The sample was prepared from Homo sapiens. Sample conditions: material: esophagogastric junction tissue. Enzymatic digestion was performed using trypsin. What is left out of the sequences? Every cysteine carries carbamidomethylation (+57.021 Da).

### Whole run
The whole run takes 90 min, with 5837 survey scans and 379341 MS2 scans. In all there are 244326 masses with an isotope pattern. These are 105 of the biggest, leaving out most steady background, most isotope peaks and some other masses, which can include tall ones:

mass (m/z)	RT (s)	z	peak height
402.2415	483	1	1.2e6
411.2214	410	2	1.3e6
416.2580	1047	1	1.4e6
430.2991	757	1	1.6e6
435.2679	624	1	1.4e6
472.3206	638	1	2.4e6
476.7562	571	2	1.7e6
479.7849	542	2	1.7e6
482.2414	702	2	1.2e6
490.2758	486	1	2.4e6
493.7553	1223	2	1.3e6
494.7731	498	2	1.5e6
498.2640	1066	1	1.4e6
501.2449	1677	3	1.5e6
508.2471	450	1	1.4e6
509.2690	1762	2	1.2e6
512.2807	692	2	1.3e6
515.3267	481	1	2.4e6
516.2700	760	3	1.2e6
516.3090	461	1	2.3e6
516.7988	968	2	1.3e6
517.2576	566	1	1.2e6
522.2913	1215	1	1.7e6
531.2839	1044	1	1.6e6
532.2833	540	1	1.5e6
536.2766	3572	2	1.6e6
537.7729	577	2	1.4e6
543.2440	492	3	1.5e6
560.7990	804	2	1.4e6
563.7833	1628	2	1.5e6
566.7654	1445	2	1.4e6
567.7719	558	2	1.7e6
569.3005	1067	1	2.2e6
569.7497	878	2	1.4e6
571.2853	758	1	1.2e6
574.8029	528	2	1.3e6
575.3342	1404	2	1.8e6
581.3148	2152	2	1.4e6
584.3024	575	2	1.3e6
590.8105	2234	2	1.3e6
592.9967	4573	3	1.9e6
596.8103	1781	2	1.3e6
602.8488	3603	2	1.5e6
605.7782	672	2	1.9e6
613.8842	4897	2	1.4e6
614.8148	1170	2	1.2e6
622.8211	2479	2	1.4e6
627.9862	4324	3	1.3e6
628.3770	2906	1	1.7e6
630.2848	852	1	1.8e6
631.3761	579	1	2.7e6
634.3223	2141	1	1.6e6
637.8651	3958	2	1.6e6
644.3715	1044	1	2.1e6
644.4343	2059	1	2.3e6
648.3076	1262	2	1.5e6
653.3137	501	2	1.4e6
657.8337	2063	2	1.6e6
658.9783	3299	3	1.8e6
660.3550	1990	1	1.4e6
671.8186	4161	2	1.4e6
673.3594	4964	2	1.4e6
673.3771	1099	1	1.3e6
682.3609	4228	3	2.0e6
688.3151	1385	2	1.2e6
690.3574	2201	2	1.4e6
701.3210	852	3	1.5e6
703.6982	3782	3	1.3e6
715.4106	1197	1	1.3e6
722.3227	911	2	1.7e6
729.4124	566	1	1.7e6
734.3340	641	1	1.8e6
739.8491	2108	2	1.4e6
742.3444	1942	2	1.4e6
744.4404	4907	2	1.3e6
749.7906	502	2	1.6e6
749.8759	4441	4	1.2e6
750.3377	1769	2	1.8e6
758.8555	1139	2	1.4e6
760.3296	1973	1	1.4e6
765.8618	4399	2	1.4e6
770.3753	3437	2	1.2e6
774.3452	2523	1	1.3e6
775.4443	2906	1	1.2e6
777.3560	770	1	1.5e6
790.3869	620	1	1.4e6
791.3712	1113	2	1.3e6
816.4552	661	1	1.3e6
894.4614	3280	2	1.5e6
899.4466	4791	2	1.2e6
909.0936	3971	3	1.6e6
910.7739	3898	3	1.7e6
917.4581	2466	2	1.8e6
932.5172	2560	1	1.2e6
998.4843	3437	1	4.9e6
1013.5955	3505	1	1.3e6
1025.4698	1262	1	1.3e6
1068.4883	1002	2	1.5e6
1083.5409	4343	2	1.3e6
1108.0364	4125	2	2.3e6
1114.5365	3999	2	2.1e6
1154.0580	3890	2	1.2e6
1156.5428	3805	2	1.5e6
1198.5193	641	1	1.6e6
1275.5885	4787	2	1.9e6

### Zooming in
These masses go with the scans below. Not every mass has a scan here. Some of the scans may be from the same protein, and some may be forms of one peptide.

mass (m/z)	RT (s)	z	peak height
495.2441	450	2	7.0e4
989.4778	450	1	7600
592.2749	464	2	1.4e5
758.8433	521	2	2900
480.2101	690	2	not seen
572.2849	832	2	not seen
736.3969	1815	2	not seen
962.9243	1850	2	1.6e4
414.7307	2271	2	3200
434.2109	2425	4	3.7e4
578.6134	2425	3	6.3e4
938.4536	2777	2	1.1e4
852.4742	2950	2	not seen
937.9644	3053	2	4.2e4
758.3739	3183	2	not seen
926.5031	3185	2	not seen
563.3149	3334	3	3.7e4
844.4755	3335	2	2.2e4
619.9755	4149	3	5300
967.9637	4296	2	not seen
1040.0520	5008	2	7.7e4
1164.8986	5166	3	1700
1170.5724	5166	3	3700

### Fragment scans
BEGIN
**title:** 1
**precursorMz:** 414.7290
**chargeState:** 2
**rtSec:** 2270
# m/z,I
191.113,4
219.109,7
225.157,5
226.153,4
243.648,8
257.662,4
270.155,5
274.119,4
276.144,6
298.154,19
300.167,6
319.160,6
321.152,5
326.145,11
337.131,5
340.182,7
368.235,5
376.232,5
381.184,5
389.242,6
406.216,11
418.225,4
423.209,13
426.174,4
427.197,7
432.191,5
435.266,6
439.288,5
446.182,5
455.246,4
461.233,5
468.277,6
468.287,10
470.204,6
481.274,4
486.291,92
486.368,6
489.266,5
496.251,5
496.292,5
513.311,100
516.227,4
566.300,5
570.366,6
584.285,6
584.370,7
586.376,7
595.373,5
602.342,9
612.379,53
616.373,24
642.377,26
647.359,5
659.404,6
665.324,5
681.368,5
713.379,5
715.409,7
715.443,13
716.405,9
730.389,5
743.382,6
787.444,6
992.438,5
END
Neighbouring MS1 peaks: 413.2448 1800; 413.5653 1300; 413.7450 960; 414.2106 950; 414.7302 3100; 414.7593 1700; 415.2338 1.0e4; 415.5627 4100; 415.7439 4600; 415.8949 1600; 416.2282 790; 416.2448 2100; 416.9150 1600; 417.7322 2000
Match: unassigned

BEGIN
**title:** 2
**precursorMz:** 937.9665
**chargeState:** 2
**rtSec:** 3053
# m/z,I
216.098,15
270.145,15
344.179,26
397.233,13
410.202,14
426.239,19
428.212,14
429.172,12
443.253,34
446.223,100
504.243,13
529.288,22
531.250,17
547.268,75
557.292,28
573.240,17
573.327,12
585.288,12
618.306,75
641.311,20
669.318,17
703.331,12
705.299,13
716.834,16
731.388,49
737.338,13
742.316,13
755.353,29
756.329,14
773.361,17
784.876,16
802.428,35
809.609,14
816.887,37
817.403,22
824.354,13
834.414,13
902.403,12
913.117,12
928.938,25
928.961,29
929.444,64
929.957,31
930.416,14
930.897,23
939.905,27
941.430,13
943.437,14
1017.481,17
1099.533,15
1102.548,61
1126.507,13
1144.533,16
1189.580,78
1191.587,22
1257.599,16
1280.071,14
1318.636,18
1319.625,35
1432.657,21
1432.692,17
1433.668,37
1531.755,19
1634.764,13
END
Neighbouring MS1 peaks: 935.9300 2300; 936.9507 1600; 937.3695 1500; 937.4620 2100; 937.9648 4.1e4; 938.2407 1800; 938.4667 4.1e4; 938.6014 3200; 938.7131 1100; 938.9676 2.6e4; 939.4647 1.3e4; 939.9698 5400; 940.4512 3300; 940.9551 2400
Match: IETVNESWNALATPSDK 99%
Fragment assignments:
446.223 → y4
1189.580 → y11
618.306 → y6
547.268 → y5
929.444 → prec-NH3++
1102.548 → y10
731.388 → y7
816.887 → y15++
802.428 → y8
443.253 → b4
928.961 → prec-H2O++
755.353 → b7-H2O
557.292 → b5
344.179 → b3
1432.657 → y13
1531.755 → y14
1318.636 → y12
669.318 → b6-NH3
773.361 → b7
716.834 → y13++
1257.599 → b11
1144.533 → b10
270.145 → int ATP
756.329 → b7-NH3
428.212 → y4-H2O
1126.507 → b10-H2O
941.430 → b8-H2O

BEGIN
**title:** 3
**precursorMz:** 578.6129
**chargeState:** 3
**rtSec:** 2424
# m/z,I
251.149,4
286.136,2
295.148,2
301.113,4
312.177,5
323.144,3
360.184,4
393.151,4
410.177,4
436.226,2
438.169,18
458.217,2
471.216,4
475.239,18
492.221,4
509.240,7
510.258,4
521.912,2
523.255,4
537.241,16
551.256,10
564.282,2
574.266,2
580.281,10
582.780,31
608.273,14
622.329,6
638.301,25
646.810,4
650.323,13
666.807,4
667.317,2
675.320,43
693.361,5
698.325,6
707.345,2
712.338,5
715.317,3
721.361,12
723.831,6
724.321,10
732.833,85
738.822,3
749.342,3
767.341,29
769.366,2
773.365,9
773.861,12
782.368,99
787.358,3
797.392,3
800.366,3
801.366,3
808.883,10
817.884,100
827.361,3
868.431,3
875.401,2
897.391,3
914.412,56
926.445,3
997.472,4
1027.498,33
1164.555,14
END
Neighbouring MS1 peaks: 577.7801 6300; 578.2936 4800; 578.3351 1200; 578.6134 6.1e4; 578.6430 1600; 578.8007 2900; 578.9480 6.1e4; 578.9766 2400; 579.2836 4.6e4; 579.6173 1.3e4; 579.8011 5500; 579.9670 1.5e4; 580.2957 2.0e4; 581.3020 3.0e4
Match: VAVDGQHLFEYYHR 99%
Fragment assignments:
817.884 → y13++
782.368 → y12++
732.833 → y11++
914.412 → y6
675.320 → y10++
1027.498 → y7
582.780 → y8++
767.341 → y5
638.301 → y4
475.239 → y3
438.169 → int DGQH
1164.555 → y8
773.861 → y12-NH3++
724.321 → y11-NH3++
808.883 → y13-H2O++
773.365 → y12-H2O++
723.831 → y11-H2O++
312.177 → y2
666.807 → y10-NH3++
251.149 → int HL
301.113 → int DGQ
646.810 → y9++
323.144 → int GQH
897.391 → y6-NH3
458.217 → y3-NH3
521.912 → y12+++
574.266 → y8-NH3++
286.136 → int AVD
295.148 → y2-NH3
436.226 → int GQHL
707.345 → b7

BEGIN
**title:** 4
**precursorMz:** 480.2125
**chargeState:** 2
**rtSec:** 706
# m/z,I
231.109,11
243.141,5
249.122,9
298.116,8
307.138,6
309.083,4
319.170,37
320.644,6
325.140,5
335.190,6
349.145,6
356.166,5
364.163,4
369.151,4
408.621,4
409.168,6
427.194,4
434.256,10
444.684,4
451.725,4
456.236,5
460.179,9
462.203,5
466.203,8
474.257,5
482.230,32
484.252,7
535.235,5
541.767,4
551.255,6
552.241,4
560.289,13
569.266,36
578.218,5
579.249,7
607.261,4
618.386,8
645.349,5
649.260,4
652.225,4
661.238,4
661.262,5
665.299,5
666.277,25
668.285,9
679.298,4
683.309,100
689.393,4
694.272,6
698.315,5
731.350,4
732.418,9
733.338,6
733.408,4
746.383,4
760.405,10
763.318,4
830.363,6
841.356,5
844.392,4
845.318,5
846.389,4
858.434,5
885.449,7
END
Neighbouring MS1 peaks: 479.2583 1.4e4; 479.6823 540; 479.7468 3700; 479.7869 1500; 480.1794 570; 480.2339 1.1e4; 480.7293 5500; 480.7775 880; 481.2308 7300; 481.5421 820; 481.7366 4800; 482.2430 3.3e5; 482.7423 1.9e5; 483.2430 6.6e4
Match: EFNSYGSR 99%
Fragment assignments:
683.309 → y6
319.170 → y3
569.266 → y5
482.230 → y4
666.277 → y6-NH3
460.179 → b4-H2O
249.122 → a2
551.255 → y5-H2O
349.145 → int FNS
830.363 → y7
665.299 → y6-H2O
552.241 → y5-NH3

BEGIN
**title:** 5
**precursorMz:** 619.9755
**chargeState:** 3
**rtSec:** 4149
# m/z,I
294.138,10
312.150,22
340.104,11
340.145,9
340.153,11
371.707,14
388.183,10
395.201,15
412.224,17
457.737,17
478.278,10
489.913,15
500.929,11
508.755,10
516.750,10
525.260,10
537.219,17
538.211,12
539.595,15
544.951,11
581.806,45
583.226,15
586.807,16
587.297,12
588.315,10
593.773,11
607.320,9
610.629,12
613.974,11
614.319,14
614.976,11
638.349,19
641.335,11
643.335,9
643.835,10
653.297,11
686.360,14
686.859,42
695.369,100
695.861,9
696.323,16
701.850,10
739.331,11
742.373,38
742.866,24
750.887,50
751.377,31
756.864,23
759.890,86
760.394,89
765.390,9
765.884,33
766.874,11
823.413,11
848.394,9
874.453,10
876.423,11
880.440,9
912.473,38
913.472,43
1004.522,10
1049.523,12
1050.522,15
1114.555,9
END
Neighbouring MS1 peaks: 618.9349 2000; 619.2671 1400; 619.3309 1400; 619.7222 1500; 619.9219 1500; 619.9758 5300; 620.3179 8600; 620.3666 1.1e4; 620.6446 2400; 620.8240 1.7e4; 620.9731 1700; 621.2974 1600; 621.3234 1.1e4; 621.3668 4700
Match: [Gln->pyro-Glu]-QDIENILHWNVTQHK 99%
Fragment assignments:
695.369 → y11++
760.394 → y12++ 13C
759.890 → y12++
750.887 → y12-H2O++
581.806 → y9++
913.472 → y7 13C
686.859 → y11-NH3++
912.473 → y7
751.377 → y12-NH3++
312.150 → a3
638.349 → y10++
412.224 → y3
696.323 → b6
583.226 → b5
395.201 → y3-NH3
1050.522 → y8 13C
686.360 → y11-H2O++
1049.523 → y8
340.153 → b3
613.974 → prec-H2O+++
516.750 → y8-NH3++
525.260 → y8++
478.278 → int NILH

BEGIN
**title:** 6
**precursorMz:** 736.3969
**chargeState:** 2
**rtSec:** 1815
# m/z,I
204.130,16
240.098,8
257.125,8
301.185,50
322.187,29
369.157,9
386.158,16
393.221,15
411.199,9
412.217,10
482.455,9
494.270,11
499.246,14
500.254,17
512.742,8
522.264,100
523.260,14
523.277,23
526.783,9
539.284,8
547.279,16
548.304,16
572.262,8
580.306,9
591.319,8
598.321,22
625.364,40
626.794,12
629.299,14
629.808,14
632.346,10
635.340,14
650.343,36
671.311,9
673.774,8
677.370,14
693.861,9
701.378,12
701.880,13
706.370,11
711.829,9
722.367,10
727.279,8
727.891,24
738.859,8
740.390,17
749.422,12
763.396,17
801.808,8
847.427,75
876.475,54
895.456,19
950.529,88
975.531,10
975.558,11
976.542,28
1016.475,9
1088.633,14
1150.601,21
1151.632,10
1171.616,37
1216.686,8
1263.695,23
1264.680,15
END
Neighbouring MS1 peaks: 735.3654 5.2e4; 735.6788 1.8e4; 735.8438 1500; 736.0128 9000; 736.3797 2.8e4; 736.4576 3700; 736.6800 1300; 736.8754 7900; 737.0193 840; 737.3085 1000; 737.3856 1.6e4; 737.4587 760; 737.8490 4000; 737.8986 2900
Match: AHLAEPLDPVQPGK 99%
Fragment assignments:
522.264 → b5
950.529 → y9
847.427 → b8
301.185 → y3
625.364 → y6
1171.616 → b11
650.343 → int PLDPVQ
322.187 → b3
727.891 → prec-NH3++
1263.695 → y12
1150.601 → y11
740.390 → y7
204.130 → y2
393.221 → b4
494.270 → a5
722.367 → y7-H2O
412.217 → y4-NH3
632.346 → y12++

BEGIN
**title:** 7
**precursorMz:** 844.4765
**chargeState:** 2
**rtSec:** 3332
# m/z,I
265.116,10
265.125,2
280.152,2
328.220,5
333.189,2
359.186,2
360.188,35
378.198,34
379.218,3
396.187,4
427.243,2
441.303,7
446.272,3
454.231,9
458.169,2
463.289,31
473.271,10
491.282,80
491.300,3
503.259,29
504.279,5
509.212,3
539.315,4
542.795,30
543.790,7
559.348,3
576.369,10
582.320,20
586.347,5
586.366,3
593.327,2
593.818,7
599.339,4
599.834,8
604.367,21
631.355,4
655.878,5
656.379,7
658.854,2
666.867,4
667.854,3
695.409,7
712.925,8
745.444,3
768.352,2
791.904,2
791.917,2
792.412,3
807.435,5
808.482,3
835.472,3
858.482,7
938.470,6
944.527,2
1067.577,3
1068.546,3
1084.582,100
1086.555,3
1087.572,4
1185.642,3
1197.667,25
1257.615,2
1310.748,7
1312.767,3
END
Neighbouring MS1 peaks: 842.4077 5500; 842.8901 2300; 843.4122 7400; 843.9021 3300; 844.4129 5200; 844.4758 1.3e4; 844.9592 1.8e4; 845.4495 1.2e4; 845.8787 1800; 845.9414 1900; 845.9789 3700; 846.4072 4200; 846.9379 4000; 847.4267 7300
Match: YTIIIPENLKPQMK 99%
Fragment assignments:
1084.582 → y9
491.282 → b4
360.188 → b3-H2O
378.198 → b3
463.289 → a4
542.795 → y9++
503.259 → y4
1197.667 → y10
604.367 → b5
582.320 → int PENLK
576.369 → a5
473.271 → b4-H2O
265.116 → b2
454.231 → int IPEN
441.303 → int TIII
858.482 → y7
1310.748 → y11
656.379 → y11++ 13C
328.220 → int TII
655.878 → y11++
631.355 → y5
599.339 → y10++
1067.577 → y9-NH3
586.366 → b5-H2O
835.472 → prec-H2O++
944.527 → b8

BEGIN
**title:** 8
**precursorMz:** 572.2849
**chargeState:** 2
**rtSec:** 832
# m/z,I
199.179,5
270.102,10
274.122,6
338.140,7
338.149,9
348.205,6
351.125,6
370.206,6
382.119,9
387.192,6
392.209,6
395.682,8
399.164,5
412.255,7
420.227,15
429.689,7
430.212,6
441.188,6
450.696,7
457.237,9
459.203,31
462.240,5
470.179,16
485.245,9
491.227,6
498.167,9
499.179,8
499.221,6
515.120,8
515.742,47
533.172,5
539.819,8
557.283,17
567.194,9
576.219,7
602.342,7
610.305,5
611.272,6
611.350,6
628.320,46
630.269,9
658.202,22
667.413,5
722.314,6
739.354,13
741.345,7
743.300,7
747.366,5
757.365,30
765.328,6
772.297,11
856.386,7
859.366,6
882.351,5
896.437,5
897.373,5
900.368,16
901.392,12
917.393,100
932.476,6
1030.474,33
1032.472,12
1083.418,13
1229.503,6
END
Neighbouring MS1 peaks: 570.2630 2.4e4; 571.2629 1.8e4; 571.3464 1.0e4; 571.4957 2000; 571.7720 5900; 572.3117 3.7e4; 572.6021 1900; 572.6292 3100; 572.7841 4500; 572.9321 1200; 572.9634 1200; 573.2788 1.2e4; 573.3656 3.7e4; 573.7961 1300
Match: ILCEAHCLK 99%
Fragment assignments:
917.393 → y7
515.742 → y8++
628.320 → y5
1030.474 → y8
459.203 → y7++
757.365 → y6
557.283 → y4
900.368 → y7-NH3
420.227 → y3
739.354 → y6-H2O
274.122 → int LC
199.179 → a2

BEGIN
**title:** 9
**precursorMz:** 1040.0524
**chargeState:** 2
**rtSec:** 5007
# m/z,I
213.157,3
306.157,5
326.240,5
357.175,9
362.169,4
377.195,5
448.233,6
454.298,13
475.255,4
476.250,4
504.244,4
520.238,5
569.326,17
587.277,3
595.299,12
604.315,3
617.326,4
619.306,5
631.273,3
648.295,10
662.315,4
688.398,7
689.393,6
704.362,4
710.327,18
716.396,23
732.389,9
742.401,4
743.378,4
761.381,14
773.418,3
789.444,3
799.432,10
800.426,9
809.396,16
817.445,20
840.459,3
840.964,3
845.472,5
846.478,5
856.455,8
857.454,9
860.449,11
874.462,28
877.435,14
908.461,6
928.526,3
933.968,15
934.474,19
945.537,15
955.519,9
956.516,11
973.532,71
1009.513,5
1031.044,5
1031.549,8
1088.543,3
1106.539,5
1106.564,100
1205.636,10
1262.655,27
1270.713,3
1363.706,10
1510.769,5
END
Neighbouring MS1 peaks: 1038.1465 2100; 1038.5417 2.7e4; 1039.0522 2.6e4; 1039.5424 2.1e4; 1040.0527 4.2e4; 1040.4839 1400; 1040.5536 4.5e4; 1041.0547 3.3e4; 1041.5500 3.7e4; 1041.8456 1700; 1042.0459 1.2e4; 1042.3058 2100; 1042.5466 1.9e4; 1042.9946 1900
Match: unknown

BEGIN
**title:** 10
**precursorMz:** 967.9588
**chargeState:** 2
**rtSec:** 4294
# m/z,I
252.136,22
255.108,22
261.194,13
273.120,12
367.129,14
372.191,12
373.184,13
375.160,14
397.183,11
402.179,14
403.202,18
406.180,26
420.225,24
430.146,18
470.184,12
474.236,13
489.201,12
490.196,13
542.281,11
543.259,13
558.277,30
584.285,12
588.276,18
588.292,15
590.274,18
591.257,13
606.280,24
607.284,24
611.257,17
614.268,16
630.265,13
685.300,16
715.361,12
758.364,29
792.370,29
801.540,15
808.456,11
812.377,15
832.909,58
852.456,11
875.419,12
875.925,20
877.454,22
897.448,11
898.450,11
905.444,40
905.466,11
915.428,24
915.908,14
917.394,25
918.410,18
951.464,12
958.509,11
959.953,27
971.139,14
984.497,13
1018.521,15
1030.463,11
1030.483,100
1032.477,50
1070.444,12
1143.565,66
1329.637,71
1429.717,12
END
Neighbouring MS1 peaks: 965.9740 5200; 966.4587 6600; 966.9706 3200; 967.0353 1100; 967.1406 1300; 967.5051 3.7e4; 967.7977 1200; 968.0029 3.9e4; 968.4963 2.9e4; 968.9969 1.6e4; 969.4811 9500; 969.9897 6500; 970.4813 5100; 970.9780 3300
Relative to scan 8, this peptide measures about 791.35 Da heavier. Recurring here: scan 8's y3, y7 and y8.
Match: GQSFSVWILCEAHCLK 90%
Fragment assignments:
1030.483 → y8
1329.637 → y10
1143.565 → y9
905.444 → b8
758.364 → b13++
792.370 → b7
917.394 → y7
420.225 → y3
606.280 → b6
877.454 → a8
255.108 → b3-H2O
875.925 → y14++ 13C
403.202 → y3-NH3
588.276 → b6-H2O
1018.521 → b9
402.179 → b4-H2O
490.196 → b5-NH3
373.184 → int SVW
273.120 → b3
489.201 → b5-H2O
875.419 → y14++

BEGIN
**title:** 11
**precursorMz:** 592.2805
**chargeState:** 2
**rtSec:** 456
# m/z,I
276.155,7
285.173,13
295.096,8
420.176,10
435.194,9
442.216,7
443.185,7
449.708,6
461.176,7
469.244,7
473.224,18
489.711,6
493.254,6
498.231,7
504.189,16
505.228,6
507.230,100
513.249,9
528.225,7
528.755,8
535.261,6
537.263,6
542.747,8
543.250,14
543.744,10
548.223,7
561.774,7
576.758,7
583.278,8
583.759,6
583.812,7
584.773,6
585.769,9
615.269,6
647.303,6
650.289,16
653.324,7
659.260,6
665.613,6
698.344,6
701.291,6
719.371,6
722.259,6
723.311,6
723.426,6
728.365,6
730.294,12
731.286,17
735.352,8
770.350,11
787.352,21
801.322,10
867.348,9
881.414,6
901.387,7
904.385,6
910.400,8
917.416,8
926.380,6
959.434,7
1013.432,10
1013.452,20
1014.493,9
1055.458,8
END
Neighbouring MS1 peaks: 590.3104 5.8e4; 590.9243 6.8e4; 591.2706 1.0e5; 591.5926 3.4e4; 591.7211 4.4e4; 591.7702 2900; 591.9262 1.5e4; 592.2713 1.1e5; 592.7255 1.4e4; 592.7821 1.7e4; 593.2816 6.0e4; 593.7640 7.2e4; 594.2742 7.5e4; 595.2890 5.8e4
Match: VAPEHHNDHK 99%
Fragment assignments:
507.230 → y8++
787.352 → y6
1013.452 → y8
650.289 → y5
504.189 → int HHND
435.194 → int APEH
513.249 → y4
542.747 → y9++
583.278 → prec-H2O++
653.324 → b6-H2O
498.231 → y8-H2O++

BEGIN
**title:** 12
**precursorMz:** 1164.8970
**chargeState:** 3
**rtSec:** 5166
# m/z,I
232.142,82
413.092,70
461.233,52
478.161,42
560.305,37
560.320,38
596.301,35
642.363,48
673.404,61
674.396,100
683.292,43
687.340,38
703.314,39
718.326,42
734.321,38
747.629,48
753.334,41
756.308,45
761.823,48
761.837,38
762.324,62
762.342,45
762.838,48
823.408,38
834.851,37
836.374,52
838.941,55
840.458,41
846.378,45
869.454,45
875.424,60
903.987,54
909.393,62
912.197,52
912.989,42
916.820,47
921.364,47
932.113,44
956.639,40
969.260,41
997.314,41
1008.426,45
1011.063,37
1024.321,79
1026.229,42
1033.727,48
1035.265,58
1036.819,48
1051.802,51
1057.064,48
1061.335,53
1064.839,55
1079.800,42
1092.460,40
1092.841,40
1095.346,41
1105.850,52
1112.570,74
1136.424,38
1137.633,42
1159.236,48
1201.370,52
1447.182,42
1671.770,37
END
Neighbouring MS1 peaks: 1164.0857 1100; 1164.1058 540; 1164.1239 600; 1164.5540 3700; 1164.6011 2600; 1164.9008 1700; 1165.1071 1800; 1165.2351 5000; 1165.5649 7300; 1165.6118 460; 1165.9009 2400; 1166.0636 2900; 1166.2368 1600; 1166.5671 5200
Match: ATIANMCPEYGATAAFFPVDEVSITYLVQTGR 60%
Fragment assignments:
232.142 → y2
762.324 → b7
673.404 → y6
1057.064 → y19++
1159.236 → prec-NH3+++
1137.633 → y10
560.320 → y5

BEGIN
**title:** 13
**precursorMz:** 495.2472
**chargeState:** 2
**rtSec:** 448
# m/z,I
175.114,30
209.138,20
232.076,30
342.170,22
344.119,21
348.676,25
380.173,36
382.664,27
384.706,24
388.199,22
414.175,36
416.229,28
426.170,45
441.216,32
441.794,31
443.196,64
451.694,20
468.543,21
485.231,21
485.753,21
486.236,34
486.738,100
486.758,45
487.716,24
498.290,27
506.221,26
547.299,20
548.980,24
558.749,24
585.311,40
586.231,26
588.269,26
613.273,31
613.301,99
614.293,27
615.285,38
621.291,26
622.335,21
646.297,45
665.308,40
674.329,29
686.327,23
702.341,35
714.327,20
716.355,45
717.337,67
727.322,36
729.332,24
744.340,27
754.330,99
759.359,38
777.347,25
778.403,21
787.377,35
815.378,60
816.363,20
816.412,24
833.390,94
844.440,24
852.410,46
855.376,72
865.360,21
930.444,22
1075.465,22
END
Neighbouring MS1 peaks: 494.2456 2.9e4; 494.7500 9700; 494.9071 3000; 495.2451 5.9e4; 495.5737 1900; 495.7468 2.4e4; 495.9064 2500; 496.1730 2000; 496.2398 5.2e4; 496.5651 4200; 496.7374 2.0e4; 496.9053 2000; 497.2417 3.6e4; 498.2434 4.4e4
Match: RGNDAVMAR 99%
Fragment assignments:
486.738 → prec-NH3++
613.301 → b6
833.390 → y8
443.196 → b4
815.378 → b8
426.170 → b4-NH3
380.173 → y7-NH3++
787.377 → a8
744.340 → b7
816.363 → y8-NH3
547.299 → y5

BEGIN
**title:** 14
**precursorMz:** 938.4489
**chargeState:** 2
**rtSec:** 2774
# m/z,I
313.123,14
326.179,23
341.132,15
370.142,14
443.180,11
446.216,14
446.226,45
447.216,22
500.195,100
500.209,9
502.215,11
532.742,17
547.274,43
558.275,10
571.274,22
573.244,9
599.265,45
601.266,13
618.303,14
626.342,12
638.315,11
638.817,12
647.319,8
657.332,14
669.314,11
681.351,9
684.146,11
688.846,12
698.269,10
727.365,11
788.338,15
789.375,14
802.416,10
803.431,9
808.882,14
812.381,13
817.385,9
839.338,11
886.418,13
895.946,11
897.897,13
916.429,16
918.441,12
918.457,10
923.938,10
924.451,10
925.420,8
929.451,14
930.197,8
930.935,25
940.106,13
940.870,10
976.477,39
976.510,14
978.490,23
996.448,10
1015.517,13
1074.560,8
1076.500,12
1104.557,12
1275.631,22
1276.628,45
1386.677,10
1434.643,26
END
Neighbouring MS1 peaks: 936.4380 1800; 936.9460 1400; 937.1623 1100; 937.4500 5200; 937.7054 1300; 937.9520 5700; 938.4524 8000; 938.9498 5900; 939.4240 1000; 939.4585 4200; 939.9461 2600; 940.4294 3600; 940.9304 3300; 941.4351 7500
Against scan 2, the neutral mass is about 0.96 Da heavier. The peaks in common include scan 2's y4, y5, y6 and y8. Moved by the same mass, divided by the ion's charge: scan 2's y15++ to 817.385.
Match: IETVN[Deamidated]ESWNALATPSDK 65% / IETVNESWN[Deamidated]ALATPSDK 5%
The peaks do not settle the modification site.
Fragment assignments (top candidate):
446.226 → y4
547.274 → y5
618.303 → y6
808.882 → y15-NH3++
929.451 → prec-H2O++
669.314 → b6-H2O
802.416 → y8
558.275 → b5
817.385 → y15++

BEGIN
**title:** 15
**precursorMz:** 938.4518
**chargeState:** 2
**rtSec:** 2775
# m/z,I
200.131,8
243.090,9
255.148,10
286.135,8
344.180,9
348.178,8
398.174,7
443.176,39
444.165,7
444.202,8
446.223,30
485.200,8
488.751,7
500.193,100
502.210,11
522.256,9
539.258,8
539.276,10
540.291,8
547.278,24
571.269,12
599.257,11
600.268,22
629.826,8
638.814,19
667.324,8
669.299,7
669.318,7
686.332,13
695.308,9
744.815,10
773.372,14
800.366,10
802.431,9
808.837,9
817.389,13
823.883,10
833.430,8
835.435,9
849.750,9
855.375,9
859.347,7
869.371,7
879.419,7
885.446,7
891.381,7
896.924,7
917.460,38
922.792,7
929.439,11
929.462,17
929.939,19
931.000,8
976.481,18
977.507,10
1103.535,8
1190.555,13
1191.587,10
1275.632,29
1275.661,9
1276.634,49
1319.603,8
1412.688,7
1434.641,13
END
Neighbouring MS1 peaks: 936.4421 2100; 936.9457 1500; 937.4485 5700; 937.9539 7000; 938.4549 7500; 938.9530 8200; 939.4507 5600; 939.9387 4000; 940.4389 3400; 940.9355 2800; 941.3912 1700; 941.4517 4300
Against scan 2, this peptide measures about 0.97 Da heavier. Recurring here: that scan's b3, b7, y4, y5 and y8. Shifted by that mass, divided by the ion's charge: that scan's y10 to 1103.535, y11 to 1190.555, y12 to 1319.603, y15++ to 817.389.
Match: IETVNESWN[Deamidated]ALATPSDK 99%
Fragment assignments:
917.460 → y9
446.223 → y4
547.278 → y5
929.939 → prec-NH3++
773.372 → b7
686.332 → b6
1190.555 → y11
817.389 → y15++
929.439 → prec-H2O++
539.276 → b5-H2O
802.431 → y8
344.180 → b3
1103.535 → y10
1319.603 → y12
1412.688 → b13-H2O
669.318 → b6-NH3

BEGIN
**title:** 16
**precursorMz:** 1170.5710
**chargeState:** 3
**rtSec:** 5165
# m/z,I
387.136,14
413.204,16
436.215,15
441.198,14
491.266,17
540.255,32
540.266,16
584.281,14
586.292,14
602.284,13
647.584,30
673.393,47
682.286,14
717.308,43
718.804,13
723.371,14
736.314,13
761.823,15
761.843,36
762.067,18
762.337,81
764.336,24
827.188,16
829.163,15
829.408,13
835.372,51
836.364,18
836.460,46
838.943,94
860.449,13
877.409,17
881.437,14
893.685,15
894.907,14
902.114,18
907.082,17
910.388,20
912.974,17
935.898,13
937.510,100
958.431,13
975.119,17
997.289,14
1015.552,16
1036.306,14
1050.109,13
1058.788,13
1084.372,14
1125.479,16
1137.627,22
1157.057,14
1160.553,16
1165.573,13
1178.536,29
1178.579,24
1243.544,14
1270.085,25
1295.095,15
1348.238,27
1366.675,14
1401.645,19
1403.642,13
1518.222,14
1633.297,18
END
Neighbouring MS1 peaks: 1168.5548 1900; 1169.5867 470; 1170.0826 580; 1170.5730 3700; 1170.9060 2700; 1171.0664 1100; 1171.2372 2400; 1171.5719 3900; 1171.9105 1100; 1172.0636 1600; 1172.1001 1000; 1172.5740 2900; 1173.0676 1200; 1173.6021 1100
Match: ATIANMCP[Oxidation]EYGATAAFFPVDEVSITYLVQTGR with an M+1 precursor 45% / ATIANM[Oxidation]CPEYGATAAFFPVDEVSITYLVQTGR with an M+1 precursor 10%
The peaks do not settle the modification site.
Fragment assignments (top candidate):
937.510 → y8
838.943 → y15++
673.393 → y6
836.460 → y7
1137.627 → y10
491.266 → int FFPV
540.266 → int PVDEV
584.281 → b6-H2O
441.198 → int PVDE

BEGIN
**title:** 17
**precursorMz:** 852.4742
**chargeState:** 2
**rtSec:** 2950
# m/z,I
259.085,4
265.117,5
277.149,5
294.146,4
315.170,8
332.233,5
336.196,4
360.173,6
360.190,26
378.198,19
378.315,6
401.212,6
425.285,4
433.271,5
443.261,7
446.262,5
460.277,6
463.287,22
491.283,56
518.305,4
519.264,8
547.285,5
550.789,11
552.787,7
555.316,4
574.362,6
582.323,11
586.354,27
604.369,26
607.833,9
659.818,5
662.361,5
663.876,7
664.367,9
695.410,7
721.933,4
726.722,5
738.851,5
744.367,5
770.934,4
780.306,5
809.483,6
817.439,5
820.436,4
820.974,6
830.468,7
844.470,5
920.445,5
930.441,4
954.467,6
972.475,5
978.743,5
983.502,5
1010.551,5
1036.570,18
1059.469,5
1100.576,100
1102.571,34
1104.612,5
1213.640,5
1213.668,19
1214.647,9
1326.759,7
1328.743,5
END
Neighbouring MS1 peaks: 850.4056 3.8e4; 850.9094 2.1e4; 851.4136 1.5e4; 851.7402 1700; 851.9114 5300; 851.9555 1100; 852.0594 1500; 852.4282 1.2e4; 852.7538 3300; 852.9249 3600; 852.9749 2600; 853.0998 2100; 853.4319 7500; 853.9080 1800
Compared with scan 7, the neutral mass is about 16.00 Da heavier. Recurring here: that scan's b2, b3, b4 and b5. Moved by the same mass, divided by the ion's charge: that scan's y4 to 519.264, y9 to 1100.576, y9++ to 550.789, y10 to 1213.668, y11 to 1326.759.
Match: YTIIIPENLKPQM[Oxidation]K 99%
Fragment assignments:
1100.576 → y9
491.283 → b4
586.354 → b5-H2O
604.369 → b5
360.190 → b3-H2O
463.287 → a4
378.198 → b3
1213.668 → y10
1036.570 → y9-CH4SO
550.789 → y9++
582.323 → int PENLK
519.264 → y4
663.876 → y11++
830.468 → b7
1326.759 → y11
265.117 → b2
294.146 → y2
770.934 → y13++

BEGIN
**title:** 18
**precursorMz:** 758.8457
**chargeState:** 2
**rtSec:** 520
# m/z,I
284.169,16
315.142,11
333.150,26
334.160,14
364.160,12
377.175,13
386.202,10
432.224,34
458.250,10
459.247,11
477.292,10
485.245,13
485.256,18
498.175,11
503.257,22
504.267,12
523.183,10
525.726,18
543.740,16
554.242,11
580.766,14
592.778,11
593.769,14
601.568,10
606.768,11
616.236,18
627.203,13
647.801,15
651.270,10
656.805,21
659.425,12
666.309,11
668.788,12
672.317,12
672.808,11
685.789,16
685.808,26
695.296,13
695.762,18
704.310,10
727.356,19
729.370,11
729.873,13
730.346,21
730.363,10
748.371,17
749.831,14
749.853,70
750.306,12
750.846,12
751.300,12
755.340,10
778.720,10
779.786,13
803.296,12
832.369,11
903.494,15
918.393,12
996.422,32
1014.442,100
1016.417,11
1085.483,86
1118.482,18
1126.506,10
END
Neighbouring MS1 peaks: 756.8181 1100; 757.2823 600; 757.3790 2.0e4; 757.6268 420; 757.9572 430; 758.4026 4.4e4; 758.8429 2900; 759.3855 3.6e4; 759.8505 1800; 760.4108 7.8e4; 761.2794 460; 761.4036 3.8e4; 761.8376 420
Match: GFQVAPEHHN[Deamidated]DHK 90%
Fragment assignments:
1014.442 → y8
1085.483 → y9
749.853 → prec-H2O++
432.224 → b4
996.422 → y8-H2O
333.150 → b3
503.257 → b5
730.346 → y12++
656.805 → y11++
485.256 → b5-H2O
1118.482 → b10
284.169 → y2
685.789 → b12++
647.801 → y11-H2O++
364.160 → int PEH
592.778 → y10++
315.142 → b3-H2O
729.370 → b7

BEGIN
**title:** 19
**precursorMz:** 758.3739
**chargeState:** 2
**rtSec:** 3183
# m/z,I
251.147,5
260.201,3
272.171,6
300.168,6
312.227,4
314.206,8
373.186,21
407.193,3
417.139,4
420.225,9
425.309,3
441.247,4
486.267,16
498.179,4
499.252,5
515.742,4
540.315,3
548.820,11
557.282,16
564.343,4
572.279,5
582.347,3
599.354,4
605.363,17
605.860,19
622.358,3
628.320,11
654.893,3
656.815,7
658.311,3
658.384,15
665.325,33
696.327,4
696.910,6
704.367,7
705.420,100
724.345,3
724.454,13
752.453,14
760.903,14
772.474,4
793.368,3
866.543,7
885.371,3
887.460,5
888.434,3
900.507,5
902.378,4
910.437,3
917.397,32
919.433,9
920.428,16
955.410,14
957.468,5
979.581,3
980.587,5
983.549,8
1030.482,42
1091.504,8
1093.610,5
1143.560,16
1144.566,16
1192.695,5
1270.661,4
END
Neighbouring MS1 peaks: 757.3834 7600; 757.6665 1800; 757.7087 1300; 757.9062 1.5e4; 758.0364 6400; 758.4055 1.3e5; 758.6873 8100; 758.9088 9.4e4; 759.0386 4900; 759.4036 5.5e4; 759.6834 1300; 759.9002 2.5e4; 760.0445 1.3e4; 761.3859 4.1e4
Compared with scan 8, this peptide measures about 372.18 Da heavier. Recurring here: that scan's y3, y4, y5, y7, y8 and y8++.
Match: SVWILCEAHCLK 99%
Fragment assignments:
1030.482 → y8
665.325 → y10++
917.397 → y7
373.186 → b3
486.267 → b4
1144.566 → y9 13C
1143.560 → y9
557.282 → y4
628.320 → y5
420.225 → y3
656.815 → y10-NH3++
572.279 → y9++
498.179 → int CEAH
515.742 → y8++
599.354 → b5
260.201 → y2
888.434 → b7

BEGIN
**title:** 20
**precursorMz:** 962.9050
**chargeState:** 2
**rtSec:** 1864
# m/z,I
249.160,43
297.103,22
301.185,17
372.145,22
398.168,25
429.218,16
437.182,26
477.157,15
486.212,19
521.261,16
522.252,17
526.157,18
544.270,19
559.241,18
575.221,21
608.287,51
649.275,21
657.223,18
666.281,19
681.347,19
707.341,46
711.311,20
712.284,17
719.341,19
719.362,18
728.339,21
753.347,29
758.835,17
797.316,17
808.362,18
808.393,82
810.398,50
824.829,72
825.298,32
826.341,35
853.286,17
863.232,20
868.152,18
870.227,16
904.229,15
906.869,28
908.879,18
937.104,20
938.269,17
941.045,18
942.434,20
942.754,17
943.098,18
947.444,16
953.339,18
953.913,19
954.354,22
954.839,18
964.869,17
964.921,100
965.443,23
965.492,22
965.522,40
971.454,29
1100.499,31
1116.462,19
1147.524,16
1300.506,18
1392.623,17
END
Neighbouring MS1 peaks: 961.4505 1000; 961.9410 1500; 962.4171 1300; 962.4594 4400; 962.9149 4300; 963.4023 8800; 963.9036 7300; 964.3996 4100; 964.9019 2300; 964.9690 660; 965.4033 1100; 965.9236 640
Match: IYCSDGEEYTVSSCVR 90%
Fragment assignments:
808.393 → y7
824.829 → y14++
608.287 → y5
707.341 → y6
249.160 → a2
825.298 → b7
1100.499 → y9
971.454 → y8
437.182 → b3
954.354 → b8
526.157 → int YCSD

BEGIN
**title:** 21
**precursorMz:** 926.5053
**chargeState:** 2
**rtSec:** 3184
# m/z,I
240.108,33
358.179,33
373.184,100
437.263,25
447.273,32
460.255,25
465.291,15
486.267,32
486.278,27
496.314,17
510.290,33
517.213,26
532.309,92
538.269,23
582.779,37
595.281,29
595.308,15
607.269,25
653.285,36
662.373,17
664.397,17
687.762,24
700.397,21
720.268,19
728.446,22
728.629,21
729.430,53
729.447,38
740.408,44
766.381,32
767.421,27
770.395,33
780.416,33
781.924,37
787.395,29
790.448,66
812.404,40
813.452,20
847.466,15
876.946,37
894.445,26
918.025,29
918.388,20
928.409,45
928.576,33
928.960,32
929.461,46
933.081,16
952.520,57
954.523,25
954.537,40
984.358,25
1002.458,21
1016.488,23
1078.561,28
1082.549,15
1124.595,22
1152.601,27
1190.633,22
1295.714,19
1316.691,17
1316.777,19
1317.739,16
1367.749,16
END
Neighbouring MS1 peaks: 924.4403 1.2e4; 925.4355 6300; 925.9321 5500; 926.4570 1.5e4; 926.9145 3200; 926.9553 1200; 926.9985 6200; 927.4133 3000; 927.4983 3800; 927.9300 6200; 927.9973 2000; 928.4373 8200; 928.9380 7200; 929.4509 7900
Match: ICVITLAESHPVLQSGK 90%
Fragment assignments:
373.184 → b3
532.309 → y5
952.520 → y9
740.408 → y14++
447.273 → int HPVL
486.278 → b4
1152.601 → y11
1124.595 → b10
700.397 → b6
847.466 → y8-H2O

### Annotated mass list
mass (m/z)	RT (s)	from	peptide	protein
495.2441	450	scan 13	RGNDAVMAR	ACO1
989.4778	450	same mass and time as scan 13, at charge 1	RGNDAVMAR	ACO1
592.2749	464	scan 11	VAPEHHNDHK	ACO1
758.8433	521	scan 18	GFQVAPEHHN[Deamidated]DHK	ACO1
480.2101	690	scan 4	EFNSYGSR	ACO1
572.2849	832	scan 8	ILCEAHCLK	LGALS9 (or a close relative)
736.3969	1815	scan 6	AHLAEPLDPVQPGK	ACO1
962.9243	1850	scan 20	IYCSDGEEYTVSSCVR	ABITRAM
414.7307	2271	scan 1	no label	-
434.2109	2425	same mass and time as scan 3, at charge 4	VAVDGQHLFEYYHR	LGALS9
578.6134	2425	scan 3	VAVDGQHLFEYYHR	LGALS9
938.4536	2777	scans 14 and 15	IETVNESWN[Deamidated]ALATPSDK	ACO1
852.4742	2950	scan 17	YTIIIPENLKPQM[Oxidation]K	ACO1
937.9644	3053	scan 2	IETVNESWNALATPSDK	ACO1
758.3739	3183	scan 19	SVWILCEAHCLK	LGALS9 (or a close relative)
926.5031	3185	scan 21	ICVITLAESHPVLQSGK	ABITRAM
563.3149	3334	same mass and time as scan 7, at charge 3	YTIIIPENLKPQMK	ACO1
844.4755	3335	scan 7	YTIIIPENLKPQMK	ACO1
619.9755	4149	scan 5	[Gln->pyro-Glu]-QDIENILHWNVTQHK	ACO1
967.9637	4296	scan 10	GQSFSVWILCEAHCLK	LGALS9 (or a close relative)
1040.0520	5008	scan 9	no label	-
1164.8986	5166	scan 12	ATIANMCPEYGATAAFFPVDEVSITYLVQTGR (uncertain)	ACO1, if the peptide is right
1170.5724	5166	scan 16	ATIANMCP[Oxidation]EYGATAAFFPVDEVSITYLVQTGR with an M+1 precursor (only a guess)	ACO1, if the peptide is right

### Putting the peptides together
- Scans 2, 4, 5, 6, 7, 11, 13, 15, 17 and 18: 8 peptides of Cytoplasmic aconitate hydratase (ACO1, P21399). These scans cover residues 6-19, 58-72, 401-413, 616-632, 705-721 and 835-848 of its 889 residues. Scans 12, 14 and 16 may belong here too.
- Scans 3, 8, 10 and 19: 4 peptides of Galectin-9 (LGALS9, O00182). These scans cover residues 303-332 of its 355 residues. 3 of the peptides could also come from a close relative.
- Scans 20 and 21: 2 peptides of Protein Abitram (ABITRAM, Q9NX38). These scans cover residues 45-61 and 101-116 of its 181 residues.